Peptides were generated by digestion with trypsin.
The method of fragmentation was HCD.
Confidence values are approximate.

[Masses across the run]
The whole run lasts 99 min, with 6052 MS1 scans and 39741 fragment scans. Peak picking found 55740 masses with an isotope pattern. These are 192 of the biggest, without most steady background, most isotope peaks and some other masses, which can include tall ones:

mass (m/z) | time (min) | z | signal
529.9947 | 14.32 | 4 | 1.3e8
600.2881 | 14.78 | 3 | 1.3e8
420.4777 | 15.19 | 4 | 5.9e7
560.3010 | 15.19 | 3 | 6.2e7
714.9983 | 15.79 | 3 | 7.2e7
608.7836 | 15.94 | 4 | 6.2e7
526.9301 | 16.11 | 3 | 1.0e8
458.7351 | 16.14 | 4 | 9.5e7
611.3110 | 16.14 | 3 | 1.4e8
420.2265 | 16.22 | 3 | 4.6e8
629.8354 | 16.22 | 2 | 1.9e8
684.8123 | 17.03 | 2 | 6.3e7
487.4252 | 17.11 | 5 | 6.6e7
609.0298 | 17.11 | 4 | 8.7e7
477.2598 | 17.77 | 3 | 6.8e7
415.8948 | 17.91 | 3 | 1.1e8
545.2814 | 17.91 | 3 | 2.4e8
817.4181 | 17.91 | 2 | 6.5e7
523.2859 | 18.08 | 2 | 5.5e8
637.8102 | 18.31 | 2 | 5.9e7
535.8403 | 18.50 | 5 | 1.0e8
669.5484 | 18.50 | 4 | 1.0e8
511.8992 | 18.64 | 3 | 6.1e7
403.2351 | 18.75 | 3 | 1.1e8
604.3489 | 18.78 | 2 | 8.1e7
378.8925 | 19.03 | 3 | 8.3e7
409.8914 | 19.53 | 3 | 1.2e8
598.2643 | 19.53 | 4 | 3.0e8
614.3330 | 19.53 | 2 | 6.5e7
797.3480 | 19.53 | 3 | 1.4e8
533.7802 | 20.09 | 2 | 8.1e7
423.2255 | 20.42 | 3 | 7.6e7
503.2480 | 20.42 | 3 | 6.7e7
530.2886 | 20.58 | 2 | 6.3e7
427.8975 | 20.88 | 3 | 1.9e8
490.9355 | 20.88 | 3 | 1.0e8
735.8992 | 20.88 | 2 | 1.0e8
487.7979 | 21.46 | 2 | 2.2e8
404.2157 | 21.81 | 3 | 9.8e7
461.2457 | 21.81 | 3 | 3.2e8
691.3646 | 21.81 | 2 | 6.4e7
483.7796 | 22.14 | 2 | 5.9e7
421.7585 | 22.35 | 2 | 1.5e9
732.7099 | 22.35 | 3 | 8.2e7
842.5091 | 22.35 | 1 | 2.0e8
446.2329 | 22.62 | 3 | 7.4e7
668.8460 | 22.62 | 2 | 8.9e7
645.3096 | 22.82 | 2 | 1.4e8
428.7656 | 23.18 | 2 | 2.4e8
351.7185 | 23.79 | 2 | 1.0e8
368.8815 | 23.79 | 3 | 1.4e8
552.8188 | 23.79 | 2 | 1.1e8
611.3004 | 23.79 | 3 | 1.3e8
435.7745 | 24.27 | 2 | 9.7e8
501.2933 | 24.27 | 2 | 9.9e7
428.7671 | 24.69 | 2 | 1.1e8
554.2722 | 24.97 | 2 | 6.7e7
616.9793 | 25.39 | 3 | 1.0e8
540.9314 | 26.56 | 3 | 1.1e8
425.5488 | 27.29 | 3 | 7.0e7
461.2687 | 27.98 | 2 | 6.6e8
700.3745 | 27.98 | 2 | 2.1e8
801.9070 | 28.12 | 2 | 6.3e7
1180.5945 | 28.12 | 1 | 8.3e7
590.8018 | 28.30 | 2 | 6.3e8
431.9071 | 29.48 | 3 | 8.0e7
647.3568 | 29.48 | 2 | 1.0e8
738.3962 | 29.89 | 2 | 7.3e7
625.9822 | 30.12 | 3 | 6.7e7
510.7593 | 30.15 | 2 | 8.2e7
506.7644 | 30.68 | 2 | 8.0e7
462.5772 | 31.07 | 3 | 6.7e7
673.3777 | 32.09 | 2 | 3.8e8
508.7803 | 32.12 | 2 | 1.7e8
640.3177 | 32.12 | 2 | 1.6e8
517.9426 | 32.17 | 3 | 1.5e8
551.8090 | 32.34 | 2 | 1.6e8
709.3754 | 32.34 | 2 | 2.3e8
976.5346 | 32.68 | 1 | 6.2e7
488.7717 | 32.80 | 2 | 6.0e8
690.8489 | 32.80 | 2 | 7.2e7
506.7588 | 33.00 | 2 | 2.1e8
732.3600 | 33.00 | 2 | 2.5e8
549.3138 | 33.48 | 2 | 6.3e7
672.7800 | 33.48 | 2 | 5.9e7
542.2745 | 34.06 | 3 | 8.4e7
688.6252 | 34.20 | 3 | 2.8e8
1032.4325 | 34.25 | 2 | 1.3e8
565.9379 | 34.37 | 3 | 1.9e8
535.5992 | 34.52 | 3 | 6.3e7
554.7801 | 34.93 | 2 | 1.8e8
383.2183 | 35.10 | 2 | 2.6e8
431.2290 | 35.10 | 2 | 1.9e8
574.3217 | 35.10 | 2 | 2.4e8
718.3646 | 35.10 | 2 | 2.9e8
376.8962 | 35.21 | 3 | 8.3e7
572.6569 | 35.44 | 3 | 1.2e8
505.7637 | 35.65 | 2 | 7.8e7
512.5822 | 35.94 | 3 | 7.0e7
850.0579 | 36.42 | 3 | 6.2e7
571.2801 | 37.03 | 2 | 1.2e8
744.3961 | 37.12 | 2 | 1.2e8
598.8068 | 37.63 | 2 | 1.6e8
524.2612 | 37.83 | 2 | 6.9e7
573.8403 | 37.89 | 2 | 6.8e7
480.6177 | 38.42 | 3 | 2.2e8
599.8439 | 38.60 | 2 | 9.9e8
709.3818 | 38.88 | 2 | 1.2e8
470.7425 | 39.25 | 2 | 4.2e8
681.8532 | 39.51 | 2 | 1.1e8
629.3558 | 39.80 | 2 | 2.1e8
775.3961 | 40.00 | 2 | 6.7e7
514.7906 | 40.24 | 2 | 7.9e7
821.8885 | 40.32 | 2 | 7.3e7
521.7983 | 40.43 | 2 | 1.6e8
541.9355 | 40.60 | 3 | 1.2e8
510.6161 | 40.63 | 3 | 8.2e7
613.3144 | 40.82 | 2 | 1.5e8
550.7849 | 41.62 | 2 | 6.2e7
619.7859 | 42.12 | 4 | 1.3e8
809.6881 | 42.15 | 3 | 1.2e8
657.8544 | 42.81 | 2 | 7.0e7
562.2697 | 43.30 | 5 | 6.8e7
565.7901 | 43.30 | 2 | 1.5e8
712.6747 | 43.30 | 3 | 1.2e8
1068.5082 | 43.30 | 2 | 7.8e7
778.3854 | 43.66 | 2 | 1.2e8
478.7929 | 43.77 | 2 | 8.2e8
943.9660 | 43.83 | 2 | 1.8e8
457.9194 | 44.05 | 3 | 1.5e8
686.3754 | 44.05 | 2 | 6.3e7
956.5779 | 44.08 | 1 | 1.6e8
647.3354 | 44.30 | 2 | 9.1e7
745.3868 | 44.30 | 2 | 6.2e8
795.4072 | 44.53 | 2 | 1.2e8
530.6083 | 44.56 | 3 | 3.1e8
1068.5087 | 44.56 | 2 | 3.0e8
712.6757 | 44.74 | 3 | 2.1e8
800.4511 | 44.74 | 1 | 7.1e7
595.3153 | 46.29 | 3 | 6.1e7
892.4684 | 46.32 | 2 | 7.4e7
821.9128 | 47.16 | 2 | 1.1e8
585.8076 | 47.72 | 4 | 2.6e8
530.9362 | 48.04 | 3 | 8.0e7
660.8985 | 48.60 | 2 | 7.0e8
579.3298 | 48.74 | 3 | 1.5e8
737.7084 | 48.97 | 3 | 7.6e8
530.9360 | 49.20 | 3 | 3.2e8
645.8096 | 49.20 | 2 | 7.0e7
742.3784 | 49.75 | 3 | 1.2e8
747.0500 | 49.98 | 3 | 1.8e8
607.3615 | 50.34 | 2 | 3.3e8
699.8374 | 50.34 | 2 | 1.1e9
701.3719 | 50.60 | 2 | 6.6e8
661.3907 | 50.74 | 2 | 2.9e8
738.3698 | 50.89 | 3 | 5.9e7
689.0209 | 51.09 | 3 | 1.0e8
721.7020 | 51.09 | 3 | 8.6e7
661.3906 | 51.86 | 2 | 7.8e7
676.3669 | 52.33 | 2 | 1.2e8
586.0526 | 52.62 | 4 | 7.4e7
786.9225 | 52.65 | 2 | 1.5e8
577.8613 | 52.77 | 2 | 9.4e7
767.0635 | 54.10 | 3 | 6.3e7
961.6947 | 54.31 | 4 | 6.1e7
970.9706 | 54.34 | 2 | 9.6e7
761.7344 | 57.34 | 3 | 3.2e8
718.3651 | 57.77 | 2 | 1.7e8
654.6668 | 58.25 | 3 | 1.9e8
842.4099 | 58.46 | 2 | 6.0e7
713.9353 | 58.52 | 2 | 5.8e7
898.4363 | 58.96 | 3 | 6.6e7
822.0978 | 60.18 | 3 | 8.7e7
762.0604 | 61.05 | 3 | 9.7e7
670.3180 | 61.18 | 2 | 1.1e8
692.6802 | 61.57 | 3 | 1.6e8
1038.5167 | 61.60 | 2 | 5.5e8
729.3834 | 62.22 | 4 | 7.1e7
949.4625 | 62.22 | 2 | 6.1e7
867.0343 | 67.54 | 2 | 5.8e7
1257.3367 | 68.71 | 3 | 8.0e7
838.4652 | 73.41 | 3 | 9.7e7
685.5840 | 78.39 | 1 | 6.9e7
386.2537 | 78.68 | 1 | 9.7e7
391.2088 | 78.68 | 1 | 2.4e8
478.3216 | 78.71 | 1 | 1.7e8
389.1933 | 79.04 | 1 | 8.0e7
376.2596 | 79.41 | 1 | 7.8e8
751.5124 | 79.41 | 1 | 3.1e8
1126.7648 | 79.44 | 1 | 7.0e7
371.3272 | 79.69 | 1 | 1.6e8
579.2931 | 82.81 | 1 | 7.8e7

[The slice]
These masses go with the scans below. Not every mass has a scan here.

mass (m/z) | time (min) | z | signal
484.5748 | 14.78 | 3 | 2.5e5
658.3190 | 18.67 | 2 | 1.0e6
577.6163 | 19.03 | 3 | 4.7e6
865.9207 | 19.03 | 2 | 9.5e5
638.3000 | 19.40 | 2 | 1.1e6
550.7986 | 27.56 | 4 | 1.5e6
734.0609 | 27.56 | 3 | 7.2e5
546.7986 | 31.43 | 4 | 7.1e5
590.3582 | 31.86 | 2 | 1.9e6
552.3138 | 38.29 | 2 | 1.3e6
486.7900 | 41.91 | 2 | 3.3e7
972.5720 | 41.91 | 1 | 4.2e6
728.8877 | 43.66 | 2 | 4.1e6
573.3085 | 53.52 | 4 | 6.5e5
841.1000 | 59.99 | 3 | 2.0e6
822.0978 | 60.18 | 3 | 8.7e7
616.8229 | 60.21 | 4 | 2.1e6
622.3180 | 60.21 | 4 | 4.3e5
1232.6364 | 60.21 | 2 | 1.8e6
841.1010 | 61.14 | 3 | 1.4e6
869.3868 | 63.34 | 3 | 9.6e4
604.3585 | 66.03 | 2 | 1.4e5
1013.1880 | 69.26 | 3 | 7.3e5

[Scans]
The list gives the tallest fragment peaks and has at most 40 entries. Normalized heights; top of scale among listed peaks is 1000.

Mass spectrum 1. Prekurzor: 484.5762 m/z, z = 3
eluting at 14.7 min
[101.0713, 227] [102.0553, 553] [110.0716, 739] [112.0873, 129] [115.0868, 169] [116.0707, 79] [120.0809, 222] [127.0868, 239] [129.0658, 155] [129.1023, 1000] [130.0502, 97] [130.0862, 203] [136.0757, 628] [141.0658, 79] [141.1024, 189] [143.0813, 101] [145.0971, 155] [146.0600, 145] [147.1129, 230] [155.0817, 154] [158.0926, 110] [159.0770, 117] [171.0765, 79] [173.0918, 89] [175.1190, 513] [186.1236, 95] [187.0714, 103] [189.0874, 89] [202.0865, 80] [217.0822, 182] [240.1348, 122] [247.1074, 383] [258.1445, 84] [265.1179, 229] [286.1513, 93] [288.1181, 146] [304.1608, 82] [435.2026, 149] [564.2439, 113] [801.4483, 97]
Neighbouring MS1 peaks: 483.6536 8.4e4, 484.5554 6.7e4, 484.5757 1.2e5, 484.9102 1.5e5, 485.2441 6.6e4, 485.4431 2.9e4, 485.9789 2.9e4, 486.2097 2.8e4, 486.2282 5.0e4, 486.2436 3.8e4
Call: EYATDAAQK(cam)AAQK (confidence 30%)
Matched peaks: imm. Q 101.0713 | a1 102.0553 | y1-H2O 129.1023 | y1-NH3 130.0862 | imm. Y 136.0757 | y1 147.1129 | y2-NH3 258.1445 | a2 265.1179 | int(ATD) 288.1181 | y7 801.4483

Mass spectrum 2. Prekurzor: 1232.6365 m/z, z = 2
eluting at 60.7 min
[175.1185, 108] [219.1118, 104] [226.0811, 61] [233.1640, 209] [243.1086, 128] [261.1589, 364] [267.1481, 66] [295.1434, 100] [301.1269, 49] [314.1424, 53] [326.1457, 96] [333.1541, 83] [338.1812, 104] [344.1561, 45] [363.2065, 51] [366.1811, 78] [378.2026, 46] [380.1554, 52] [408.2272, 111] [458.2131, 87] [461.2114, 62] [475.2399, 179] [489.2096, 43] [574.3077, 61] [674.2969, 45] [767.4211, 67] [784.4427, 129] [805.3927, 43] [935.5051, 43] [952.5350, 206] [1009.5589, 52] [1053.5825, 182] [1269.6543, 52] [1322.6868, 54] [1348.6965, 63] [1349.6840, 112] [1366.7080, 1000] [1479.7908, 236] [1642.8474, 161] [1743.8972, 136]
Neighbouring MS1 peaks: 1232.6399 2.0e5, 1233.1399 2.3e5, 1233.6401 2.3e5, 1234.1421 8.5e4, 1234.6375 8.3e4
Call: IFFANQTYLPSETPAPLVHYR (confidence 99%)
Matched peaks: y1 175.1185 | int(FA) 219.1118 | a2 233.1640 | int(NQ) 243.1086 | b2 261.1589 | int(FF-CO) 267.1481 | int(FF) 295.1434 | int(HY) 301.1269 | int(ANQ) 314.1424 | int(NQT-H2O) 326.1457 | int(FAN) 333.1541 | y2 338.1812 | int(NQT) 344.1561 | int(FFA) 366.1811 | int(TYL) 378.2026 | b3 408.2272 | y3-NH3 458.2131 | int(FANQ) 461.2114 | y3 475.2399 | y4 574.3077 | y6-NH3 767.4211 | y6 784.4427 | b7-NH3 805.3927 | y8-NH3 935.5051 | y8 952.5350 | y9 1053.5825 | y11 1269.6543 | y12-H2O 1348.6965 | y12-NH3 1349.6840 | y12 1366.7080 | y13 1479.7908 | y14 1642.8474 | y15 1743.8972

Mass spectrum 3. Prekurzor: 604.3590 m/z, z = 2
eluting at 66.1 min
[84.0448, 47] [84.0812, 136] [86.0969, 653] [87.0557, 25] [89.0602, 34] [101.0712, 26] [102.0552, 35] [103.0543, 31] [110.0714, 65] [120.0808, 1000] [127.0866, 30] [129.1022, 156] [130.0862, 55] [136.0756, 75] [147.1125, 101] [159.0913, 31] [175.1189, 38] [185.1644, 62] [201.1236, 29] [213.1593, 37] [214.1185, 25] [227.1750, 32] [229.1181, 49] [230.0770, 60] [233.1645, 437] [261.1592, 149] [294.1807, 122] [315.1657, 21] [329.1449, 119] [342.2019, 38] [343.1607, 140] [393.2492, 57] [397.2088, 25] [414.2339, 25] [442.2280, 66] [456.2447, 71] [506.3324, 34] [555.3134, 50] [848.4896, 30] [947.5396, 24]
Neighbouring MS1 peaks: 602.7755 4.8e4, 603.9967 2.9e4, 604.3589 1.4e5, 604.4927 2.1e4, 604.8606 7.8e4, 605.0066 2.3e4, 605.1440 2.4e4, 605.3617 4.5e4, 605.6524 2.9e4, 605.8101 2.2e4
Call: FLVNDILVFK (confidence 99%)
Matched peaks: imm. K-NH3 84.0812 | imm. L/I 86.0969 | imm. N 87.0557 | imm. F 120.0808 | y1-H2O 129.1022 | y1-NH3 130.0862 | y1 147.1125 | int(LV-CO) 185.1644 | int(DI-CO) 201.1236 | int(LV) 213.1593 | int(VN) 214.1185 | int(IL) 227.1750 | int(DI) 229.1181 | int(ND) 230.0770 | a2 233.1645 | b2 261.1592 | y2 294.1807 | int(VND) 329.1449 | int(DIL) 342.2019 | int(NDI) 343.1607 | y3 393.2492 | int(LVND) 442.2280 | int(NDIL) 456.2447 | y4 506.3324 | y7 848.4896

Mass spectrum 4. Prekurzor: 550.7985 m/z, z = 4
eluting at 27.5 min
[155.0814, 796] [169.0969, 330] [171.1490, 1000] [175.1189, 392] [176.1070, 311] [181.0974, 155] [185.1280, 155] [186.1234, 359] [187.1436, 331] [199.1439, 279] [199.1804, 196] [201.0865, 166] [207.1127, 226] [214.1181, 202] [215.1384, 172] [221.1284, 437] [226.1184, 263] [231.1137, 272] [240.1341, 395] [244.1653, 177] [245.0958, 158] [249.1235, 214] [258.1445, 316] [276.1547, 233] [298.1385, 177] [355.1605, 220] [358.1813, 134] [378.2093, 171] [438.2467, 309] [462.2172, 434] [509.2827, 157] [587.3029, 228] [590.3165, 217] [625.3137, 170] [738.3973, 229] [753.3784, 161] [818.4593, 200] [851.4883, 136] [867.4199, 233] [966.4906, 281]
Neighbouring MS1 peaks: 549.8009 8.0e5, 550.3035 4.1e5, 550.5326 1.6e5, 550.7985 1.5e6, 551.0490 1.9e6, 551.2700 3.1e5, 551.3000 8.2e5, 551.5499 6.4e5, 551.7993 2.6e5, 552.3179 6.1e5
Call: VVPGPAEKPM(ox)IVVNYKGEEK (confidence 90%)
Matched peaks: a2 171.1490 | b2 199.1439 | int(GPA) 226.1184 | y2-H2O 258.1445 | y2 276.1547 | int(PAE) 298.1385 | int(GPAE) 355.1605 | int(PM(ox)I) 358.1813 | b9^2+ 438.2467 | y4 462.2172 | y5 590.3165 | y6 753.3784 | y7 867.4199 | y8 966.4906

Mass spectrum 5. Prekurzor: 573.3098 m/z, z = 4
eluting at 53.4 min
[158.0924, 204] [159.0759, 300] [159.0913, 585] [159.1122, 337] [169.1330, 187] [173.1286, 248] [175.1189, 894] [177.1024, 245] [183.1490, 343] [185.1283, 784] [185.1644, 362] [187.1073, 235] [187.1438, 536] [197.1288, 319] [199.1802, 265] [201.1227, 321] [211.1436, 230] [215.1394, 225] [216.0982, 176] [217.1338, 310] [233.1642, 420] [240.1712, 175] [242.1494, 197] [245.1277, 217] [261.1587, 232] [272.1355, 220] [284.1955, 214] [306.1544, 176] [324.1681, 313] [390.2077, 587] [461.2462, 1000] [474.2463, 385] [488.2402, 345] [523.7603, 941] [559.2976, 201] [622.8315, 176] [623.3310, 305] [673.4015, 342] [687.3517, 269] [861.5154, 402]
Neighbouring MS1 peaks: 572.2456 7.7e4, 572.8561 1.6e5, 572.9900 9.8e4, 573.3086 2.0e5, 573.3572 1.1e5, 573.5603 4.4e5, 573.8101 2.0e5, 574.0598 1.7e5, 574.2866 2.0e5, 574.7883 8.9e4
Call: VSHWLNTHAVVEPFVIATNR (confidence 99%)
Matched peaks: y1-NH3 158.0924 | imm. W 159.0913 | a2 159.1122 | y1 175.1189 | int(IA) 185.1283 | b2 187.1073 | int(NT) 216.0982 | int(PF-CO) 217.1338 | int(PF) 245.1277 | y2-NH3 272.1355 | int(VIA) 284.1955 | b3-H2O 306.1544 | b3 324.1681 | y3 390.2077 | y4 461.2462 | b8^2+ 488.2402 | b9^2+ 523.7603 | b11^2+ 622.8315 | b5 623.3310 | y6 673.4015 | b12^2+ 687.3517

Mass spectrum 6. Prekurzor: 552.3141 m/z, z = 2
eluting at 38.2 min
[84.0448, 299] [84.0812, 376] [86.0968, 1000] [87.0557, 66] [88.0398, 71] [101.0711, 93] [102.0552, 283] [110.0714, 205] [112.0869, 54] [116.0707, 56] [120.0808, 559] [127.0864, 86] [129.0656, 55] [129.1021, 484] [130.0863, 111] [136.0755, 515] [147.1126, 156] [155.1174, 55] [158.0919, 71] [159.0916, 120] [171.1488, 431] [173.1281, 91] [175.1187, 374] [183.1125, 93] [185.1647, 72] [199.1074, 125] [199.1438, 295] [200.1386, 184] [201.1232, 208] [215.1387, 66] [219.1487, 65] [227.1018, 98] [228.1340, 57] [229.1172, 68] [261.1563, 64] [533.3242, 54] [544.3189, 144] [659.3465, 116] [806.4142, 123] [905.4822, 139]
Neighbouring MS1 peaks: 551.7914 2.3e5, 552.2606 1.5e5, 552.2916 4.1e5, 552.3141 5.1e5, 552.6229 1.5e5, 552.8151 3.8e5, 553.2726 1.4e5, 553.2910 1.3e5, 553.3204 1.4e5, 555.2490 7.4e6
Call: VVVFDLQQR (confidence 99%)
Matched peaks: imm. Q-NH3 84.0448 | imm. L/I 86.0968 | imm. D 88.0398 | imm. Q 101.0711 | imm. R-NH3 112.0869 | imm. F 120.0808 | y1-NH3 158.0919 | a2 171.1488 | y1 175.1187 | b2 199.1438 | int(DL-CO) 201.1232 | int(DL) 229.1172 | y4 544.3189 | y5 659.3465 | y6 806.4142 | y7 905.4822

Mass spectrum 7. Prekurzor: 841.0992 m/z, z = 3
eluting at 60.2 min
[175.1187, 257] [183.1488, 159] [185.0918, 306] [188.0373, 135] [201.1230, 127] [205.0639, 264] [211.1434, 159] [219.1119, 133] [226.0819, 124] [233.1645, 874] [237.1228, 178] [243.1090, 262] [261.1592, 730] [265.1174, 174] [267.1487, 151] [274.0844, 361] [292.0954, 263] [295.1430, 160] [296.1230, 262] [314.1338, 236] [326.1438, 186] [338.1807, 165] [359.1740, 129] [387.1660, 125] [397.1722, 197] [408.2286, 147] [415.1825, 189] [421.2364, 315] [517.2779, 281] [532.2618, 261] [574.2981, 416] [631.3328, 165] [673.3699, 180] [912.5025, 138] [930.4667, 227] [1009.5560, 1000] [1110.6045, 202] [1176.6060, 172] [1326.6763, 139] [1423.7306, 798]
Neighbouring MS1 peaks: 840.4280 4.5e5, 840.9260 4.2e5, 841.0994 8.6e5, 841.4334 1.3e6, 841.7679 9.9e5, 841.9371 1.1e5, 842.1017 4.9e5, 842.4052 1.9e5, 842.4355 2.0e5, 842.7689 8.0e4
Relative to scan 2, this peptide measures about 57.02 Da heavier. The peaks in common include scan 2's b2, b3, y1 and y2. Shifted by that mass: scan 2's y3 to 532.2618, y4 to 631.3328, y8 to 1009.5560, y9 to 1110.6045, y11 to 1326.6763.
Call: IFFANQTYLPSETPAPLVH(cam)YR (confidence 90%)
Matched peaks: y1 175.1187 | int(LP-CO) 183.1488 | int(PS) 185.0918 | int(LP) 211.1434 | int(FA) 219.1119 | a2 233.1645 | int(TY-CO) 237.1228 | int(NQ) 243.1090 | b2 261.1592 | int(TY) 265.1174 | int(FF-CO) 267.1487 | int(FF) 295.1430 | int(PSE-H2O) 296.1230 | int(PSE) 314.1338 | y2 338.1807 | b3 408.2286 | int(PSET) 415.1825 | y6^2+ 421.2364 | y3 532.2618 | y4 631.3328 | y7 912.5025 | y8 1009.5560 | y9 1110.6045 | y11 1326.6763 | y12 1423.7306

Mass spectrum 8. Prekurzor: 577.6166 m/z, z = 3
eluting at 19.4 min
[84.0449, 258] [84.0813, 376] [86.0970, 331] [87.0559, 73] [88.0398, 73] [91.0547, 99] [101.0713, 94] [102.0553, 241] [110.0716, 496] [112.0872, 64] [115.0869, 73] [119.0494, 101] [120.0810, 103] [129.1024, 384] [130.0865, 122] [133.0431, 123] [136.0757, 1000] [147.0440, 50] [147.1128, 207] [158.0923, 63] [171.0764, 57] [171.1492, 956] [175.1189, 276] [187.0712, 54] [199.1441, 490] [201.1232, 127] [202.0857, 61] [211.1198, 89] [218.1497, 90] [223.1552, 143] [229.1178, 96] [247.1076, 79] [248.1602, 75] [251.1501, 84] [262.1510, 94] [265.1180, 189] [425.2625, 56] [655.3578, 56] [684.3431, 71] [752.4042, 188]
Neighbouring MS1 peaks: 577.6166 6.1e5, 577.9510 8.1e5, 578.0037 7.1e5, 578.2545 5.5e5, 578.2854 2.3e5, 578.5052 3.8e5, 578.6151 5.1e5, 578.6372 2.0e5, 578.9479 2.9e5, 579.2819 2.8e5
Call: VVVVEYDQDGHQNTK (confidence 90%)
Matched peaks: imm. E-H2O 84.0449 | imm. K-NH3 84.0813 | imm. N 87.0559 | imm. D 88.0398 | imm. Q 101.0713 | imm. E 102.0553 | imm. H 110.0716 | y1-H2O 129.1024 | y1-NH3 130.0865 | imm. Y 136.0757 | y1 147.1128 | a2 171.1492 | b2 199.1441 | int(VE-CO) 201.1232 | int(VE) 229.1178 | y2 248.1602 | y6 684.3431

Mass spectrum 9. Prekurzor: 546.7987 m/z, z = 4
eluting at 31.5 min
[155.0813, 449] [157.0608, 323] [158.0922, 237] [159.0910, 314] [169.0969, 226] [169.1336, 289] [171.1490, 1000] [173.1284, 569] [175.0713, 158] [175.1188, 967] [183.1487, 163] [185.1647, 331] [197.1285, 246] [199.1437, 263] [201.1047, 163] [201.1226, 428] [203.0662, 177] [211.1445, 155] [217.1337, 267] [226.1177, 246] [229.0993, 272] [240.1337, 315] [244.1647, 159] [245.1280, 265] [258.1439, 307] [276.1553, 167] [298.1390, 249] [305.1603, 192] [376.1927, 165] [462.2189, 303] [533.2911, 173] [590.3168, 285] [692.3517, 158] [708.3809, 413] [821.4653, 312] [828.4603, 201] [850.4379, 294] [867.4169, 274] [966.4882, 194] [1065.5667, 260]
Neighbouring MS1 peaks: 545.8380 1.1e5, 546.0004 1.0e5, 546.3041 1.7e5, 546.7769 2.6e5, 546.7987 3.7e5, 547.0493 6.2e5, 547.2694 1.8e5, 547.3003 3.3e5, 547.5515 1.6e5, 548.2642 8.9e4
Against scan 4, the neutral mass is about 16.00 Da lighter. Shared peaks include scan 4's b2, y2, y4, y5, y7 and y8.
Call: VVPGPAEKPMIVVNYKGEEK (confidence 90%)
Matched peaks: a2 171.1490 | b2 199.1437 | int(GPA) 226.1177 | y2-H2O 258.1439 | y2 276.1553 | int(PAE) 298.1390 | y4 462.2189 | y9^2+ 533.2911 | y5 590.3168 | y7 867.4169 | y8 966.4882 | y9 1065.5667

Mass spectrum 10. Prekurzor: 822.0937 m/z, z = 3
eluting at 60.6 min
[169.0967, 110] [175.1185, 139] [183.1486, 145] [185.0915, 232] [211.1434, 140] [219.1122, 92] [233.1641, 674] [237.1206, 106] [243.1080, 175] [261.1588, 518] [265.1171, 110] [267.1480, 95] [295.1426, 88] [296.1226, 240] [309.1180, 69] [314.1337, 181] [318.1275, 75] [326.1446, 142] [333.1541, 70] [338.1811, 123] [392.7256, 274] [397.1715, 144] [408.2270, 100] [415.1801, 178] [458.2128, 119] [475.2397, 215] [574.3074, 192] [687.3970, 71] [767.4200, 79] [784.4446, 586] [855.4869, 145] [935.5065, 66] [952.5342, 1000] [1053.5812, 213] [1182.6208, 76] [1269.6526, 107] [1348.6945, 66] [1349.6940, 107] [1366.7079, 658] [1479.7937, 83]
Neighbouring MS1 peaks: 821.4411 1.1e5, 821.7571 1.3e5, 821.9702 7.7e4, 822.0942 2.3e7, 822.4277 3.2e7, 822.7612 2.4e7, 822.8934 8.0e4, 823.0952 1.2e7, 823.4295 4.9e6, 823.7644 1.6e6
The same neutral mass as scan 2, in a different charge state and at about the same time. Recurring here: scan 2's y3, y4, y6, y8, y9, y11, y12 and y13.
Call: IFFANQTYLPSETPAPLVHYR (confidence 99%)
Matched peaks: int(PA) 169.0967 | y1 175.1185 | int(LP-CO) 183.1486 | int(PS) 185.0915 | int(LP) 211.1434 | int(FA) 219.1122 | a2 233.1641 | int(TY-CO) 237.1206 | int(NQ) 243.1080 | b2 261.1588 | int(TY) 265.1171 | int(FF-CO) 267.1480 | int(FF) 295.1426 | int(PSE-H2O) 296.1226 | int(PSE) 314.1337 | int(SET) 318.1275 | int(FAN) 333.1541 | y2 338.1811 | y6^2+ 392.7256 | b3 408.2270 | int(PSET) 415.1801 | y3-NH3 458.2128 | y3 475.2397 | y4 574.3074 | y5 687.3970 | y6-NH3 767.4200 | y6 784.4446 | y7 855.4869 | y8-NH3 935.5065 | y8 952.5342 | y9 1053.5812 | y10 1182.6208 | y11 1269.6526 | y12-H2O 1348.6945 | y12-H2O M+1 1349.6940 | y12 1366.7079 | y13 1479.7937

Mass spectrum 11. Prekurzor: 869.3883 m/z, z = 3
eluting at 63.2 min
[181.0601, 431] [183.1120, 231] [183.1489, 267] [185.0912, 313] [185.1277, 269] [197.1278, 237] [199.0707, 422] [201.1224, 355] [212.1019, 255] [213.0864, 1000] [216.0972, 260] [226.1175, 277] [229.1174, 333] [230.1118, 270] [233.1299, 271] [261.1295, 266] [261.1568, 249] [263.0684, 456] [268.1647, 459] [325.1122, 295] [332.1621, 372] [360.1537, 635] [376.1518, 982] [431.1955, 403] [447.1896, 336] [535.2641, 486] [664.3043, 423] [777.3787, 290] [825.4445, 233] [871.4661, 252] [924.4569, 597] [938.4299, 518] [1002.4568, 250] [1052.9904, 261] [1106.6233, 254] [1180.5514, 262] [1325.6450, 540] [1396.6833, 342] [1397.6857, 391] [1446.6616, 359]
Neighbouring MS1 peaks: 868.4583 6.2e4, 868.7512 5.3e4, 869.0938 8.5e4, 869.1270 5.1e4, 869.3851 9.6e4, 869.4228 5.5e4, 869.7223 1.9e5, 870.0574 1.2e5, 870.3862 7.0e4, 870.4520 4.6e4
Call: ESGNNTQSGERPFYDFLESC(cam)LR (confidence 90%)
Matched peaks: b2-H2O 199.0707 | y4 535.2641 | y5 664.3043 | y6 777.3787 | y7 924.4569 | y15^2+ 938.4299 | y16^2+ 1002.4568 | y17^2+ 1052.9904 | y11 1446.6616

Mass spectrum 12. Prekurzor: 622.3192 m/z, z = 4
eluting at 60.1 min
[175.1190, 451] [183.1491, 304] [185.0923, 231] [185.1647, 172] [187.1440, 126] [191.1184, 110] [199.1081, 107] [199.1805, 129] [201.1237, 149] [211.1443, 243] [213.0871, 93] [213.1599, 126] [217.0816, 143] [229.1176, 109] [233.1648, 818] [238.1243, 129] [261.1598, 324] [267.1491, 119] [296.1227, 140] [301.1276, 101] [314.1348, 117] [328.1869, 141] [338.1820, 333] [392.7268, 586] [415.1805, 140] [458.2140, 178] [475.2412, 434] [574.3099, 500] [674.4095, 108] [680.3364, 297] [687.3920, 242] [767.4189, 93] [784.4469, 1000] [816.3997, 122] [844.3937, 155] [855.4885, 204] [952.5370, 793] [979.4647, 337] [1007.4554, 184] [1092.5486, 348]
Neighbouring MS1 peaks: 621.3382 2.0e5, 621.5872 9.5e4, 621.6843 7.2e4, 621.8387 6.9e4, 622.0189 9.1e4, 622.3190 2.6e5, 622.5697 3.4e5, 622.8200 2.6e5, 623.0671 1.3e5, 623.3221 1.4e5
Call: unknown

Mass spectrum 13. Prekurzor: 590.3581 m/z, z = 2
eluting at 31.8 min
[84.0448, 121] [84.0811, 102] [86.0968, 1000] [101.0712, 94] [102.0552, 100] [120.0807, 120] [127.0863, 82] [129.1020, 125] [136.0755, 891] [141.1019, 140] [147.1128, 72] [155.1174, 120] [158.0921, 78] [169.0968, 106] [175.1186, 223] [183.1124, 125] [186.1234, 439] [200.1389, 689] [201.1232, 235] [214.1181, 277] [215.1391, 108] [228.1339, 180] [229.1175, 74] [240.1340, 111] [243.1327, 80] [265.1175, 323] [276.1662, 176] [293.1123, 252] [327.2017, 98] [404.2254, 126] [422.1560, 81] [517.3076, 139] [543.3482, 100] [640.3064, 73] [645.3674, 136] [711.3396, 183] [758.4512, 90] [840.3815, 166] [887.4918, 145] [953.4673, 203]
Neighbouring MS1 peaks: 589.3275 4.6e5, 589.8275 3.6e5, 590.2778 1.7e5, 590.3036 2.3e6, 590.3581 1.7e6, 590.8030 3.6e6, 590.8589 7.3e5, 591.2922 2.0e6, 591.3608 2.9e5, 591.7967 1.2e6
Call: NVLAPAAPIVSK (confidence 90%)
Matched peaks: imm. K-NH3 84.0811 | imm. L/I 86.0968 | y1-H2O 129.1020 | y1 147.1128 | a2 186.1234 | b2 214.1181 | int(APA) 240.1340 | b3 327.2017 | y5 543.3482
Apparently also in the isolation window: NILEASYNTR [z=2] - y1 175.1186 | b2 228.1339 | y2 276.1662 | y5 640.3064 | y6 711.3396 | y7 840.3815 | y8 953.4673

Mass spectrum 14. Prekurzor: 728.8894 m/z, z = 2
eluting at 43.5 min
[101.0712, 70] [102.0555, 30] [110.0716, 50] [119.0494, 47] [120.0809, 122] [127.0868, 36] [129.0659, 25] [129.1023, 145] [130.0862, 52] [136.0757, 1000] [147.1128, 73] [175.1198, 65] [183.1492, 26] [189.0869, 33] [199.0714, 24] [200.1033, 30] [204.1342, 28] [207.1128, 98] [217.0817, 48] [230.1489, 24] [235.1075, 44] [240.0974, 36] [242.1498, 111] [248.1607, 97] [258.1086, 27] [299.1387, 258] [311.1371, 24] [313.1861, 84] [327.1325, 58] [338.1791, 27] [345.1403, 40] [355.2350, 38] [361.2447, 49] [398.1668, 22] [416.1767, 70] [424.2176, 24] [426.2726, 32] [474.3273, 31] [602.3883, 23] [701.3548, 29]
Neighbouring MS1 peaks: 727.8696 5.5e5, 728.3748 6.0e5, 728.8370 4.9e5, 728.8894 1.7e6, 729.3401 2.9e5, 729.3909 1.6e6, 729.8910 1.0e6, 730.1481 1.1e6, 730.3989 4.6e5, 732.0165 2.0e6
Call: YYSEQAIQIITK (confidence 99%)
Matched peaks: imm. Q 101.0712 | imm. E 102.0555 | y1-H2O 129.1023 | y1-NH3 130.0862 | imm. Y 136.0757 | y1 147.1128 | int(SE-CO) 189.0869 | int(SE-H2O) 199.0714 | int(QA) 200.1033 | int(SE) 217.0817 | y2-H2O 230.1489 | int(EQ-H2O) 240.0974 | int(IQ) 242.1498 | y2 248.1607 | int(EQ) 258.1086 | a2 299.1387 | int(QAI) 313.1861 | b2 327.1325 | int(SEQ) 345.1403 | int(IQI) 355.2350 | y3 361.2447 | int(SEQA) 416.1767 | int(AIQI) 426.2726 | y4 474.3273 | y5 602.3883

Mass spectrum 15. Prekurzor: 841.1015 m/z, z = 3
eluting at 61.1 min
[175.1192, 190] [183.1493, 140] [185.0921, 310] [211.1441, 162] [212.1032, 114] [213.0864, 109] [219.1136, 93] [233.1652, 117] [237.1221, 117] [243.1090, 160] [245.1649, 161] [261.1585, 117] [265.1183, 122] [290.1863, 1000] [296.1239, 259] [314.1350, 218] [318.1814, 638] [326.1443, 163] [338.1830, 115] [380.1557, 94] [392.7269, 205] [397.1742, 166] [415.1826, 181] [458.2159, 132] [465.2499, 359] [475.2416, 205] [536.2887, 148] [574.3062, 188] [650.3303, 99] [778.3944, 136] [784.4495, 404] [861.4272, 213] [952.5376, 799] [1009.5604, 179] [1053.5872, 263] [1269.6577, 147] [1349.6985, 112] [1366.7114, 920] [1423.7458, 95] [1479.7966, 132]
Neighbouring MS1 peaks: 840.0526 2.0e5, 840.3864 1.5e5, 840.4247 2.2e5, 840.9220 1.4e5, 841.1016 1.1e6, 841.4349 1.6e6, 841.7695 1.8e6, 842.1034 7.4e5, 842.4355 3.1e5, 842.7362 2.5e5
Relative to scan 10, this peptide measures about 57.02 Da heavier. Shared peaks include scan 10's y4, y6, y6^2+, y8, y9, y11, y12 and y13. Shifted by that mass: scan 10's b2 to 318.1814, b3 to 465.2499.
Call: (cam)-IFFANQTYLPSETPAPLVHYR (confidence 75%)
Matched peaks: y1 175.1192 | int(LP-CO) 183.1493 | int(PS) 185.0921 | int(LP) 211.1441 | int(FA) 219.1136 | int(TY-CO) 237.1221 | int(NQ) 243.1090 | int(TY) 265.1183 | a2 290.1863 | int(PSE-H2O) 296.1239 | int(PSE) 314.1350 | b2 318.1814 | y2 338.1830 | y6^2+ 392.7269 | int(PSET) 415.1826 | y3-NH3 458.2159 | b3 465.2499 | y3 475.2416 | b4 536.2887 | y4 574.3062 | b5 650.3303 | b6 778.3944 | y6 784.4495 | b7-H2O 861.4272 | y8 952.5376 | y9 1053.5872 | y11 1269.6577 | y12 1366.7114 | y13 1479.7966

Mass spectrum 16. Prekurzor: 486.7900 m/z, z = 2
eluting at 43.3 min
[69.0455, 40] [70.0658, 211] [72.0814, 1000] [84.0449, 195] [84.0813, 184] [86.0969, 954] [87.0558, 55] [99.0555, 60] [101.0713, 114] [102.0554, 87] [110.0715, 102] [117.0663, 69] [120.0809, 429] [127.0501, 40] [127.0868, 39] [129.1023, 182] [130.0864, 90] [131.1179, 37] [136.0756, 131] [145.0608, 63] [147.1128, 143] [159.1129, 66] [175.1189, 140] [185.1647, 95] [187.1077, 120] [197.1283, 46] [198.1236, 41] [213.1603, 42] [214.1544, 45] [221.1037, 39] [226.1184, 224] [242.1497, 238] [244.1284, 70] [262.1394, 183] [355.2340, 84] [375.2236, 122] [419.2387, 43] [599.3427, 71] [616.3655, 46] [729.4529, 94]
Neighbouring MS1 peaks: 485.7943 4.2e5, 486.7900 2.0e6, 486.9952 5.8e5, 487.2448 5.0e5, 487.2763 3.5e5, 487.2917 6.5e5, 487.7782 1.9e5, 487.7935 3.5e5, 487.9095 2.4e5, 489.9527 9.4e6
Call: GSVLQILDK (confidence 99%)
Matched peaks: imm. V 72.0814 | imm. Q-NH3 84.0449 | imm. K-NH3 84.0813 | imm. L/I 86.0969 | imm. Q 101.0713 | a2 117.0663 | b2-H2O 127.0501 | y1-H2O 129.1023 | y1-NH3 130.0864 | b2 145.0608 | y1 147.1128 | int(SV-CO) 159.1129 | int(VL-CO) 185.1647 | int(SV) 187.1077 | int(VL) 213.1603 | int(LQ-CO) 214.1544 | b3-H2O 226.1184 | int(LQ) 242.1497 | b3 244.1284 | y2 262.1394 | int(LQI) 355.2340 | y3 375.2236 | y5-NH3 599.3427 | y5 616.3655 | y6 729.4529

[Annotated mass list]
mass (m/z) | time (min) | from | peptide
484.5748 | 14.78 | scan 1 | EYATDAAQK(cam)AAQK (only a guess)
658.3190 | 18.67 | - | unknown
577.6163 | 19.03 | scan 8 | VVVVEYDQDGHQNTK
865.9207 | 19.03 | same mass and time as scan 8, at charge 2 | VVVVEYDQDGHQNTK
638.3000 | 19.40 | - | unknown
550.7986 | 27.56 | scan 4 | VVPGPAEKPM(ox)IVVNYKGEEK
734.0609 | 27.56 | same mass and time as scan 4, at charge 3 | VVPGPAEKPM(ox)IVVNYKGEEK
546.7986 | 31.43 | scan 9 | VVPGPAEKPMIVVNYKGEEK
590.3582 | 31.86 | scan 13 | NVLAPAAPIVSK
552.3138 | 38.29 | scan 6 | VVVFDLQQR
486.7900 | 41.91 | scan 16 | GSVLQILDK
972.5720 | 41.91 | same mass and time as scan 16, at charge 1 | GSVLQILDK
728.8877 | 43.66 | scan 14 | YYSEQAIQIITK
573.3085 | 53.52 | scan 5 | VSHWLNTHAVVEPFVIATNR
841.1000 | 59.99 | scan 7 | IFFANQTYLPSETPAPLVH(cam)YR
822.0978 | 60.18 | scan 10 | IFFANQTYLPSETPAPLVHYR
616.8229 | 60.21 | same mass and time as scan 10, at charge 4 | IFFANQTYLPSETPAPLVHYR
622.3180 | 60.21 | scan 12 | unknown
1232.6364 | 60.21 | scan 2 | IFFANQTYLPSETPAPLVHYR
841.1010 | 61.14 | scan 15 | (cam)-IFFANQTYLPSETPAPLVHYR (uncertain)
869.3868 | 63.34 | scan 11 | ESGNNTQSGERPFYDFLESC(cam)LR
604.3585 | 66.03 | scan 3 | FLVNDILVFK
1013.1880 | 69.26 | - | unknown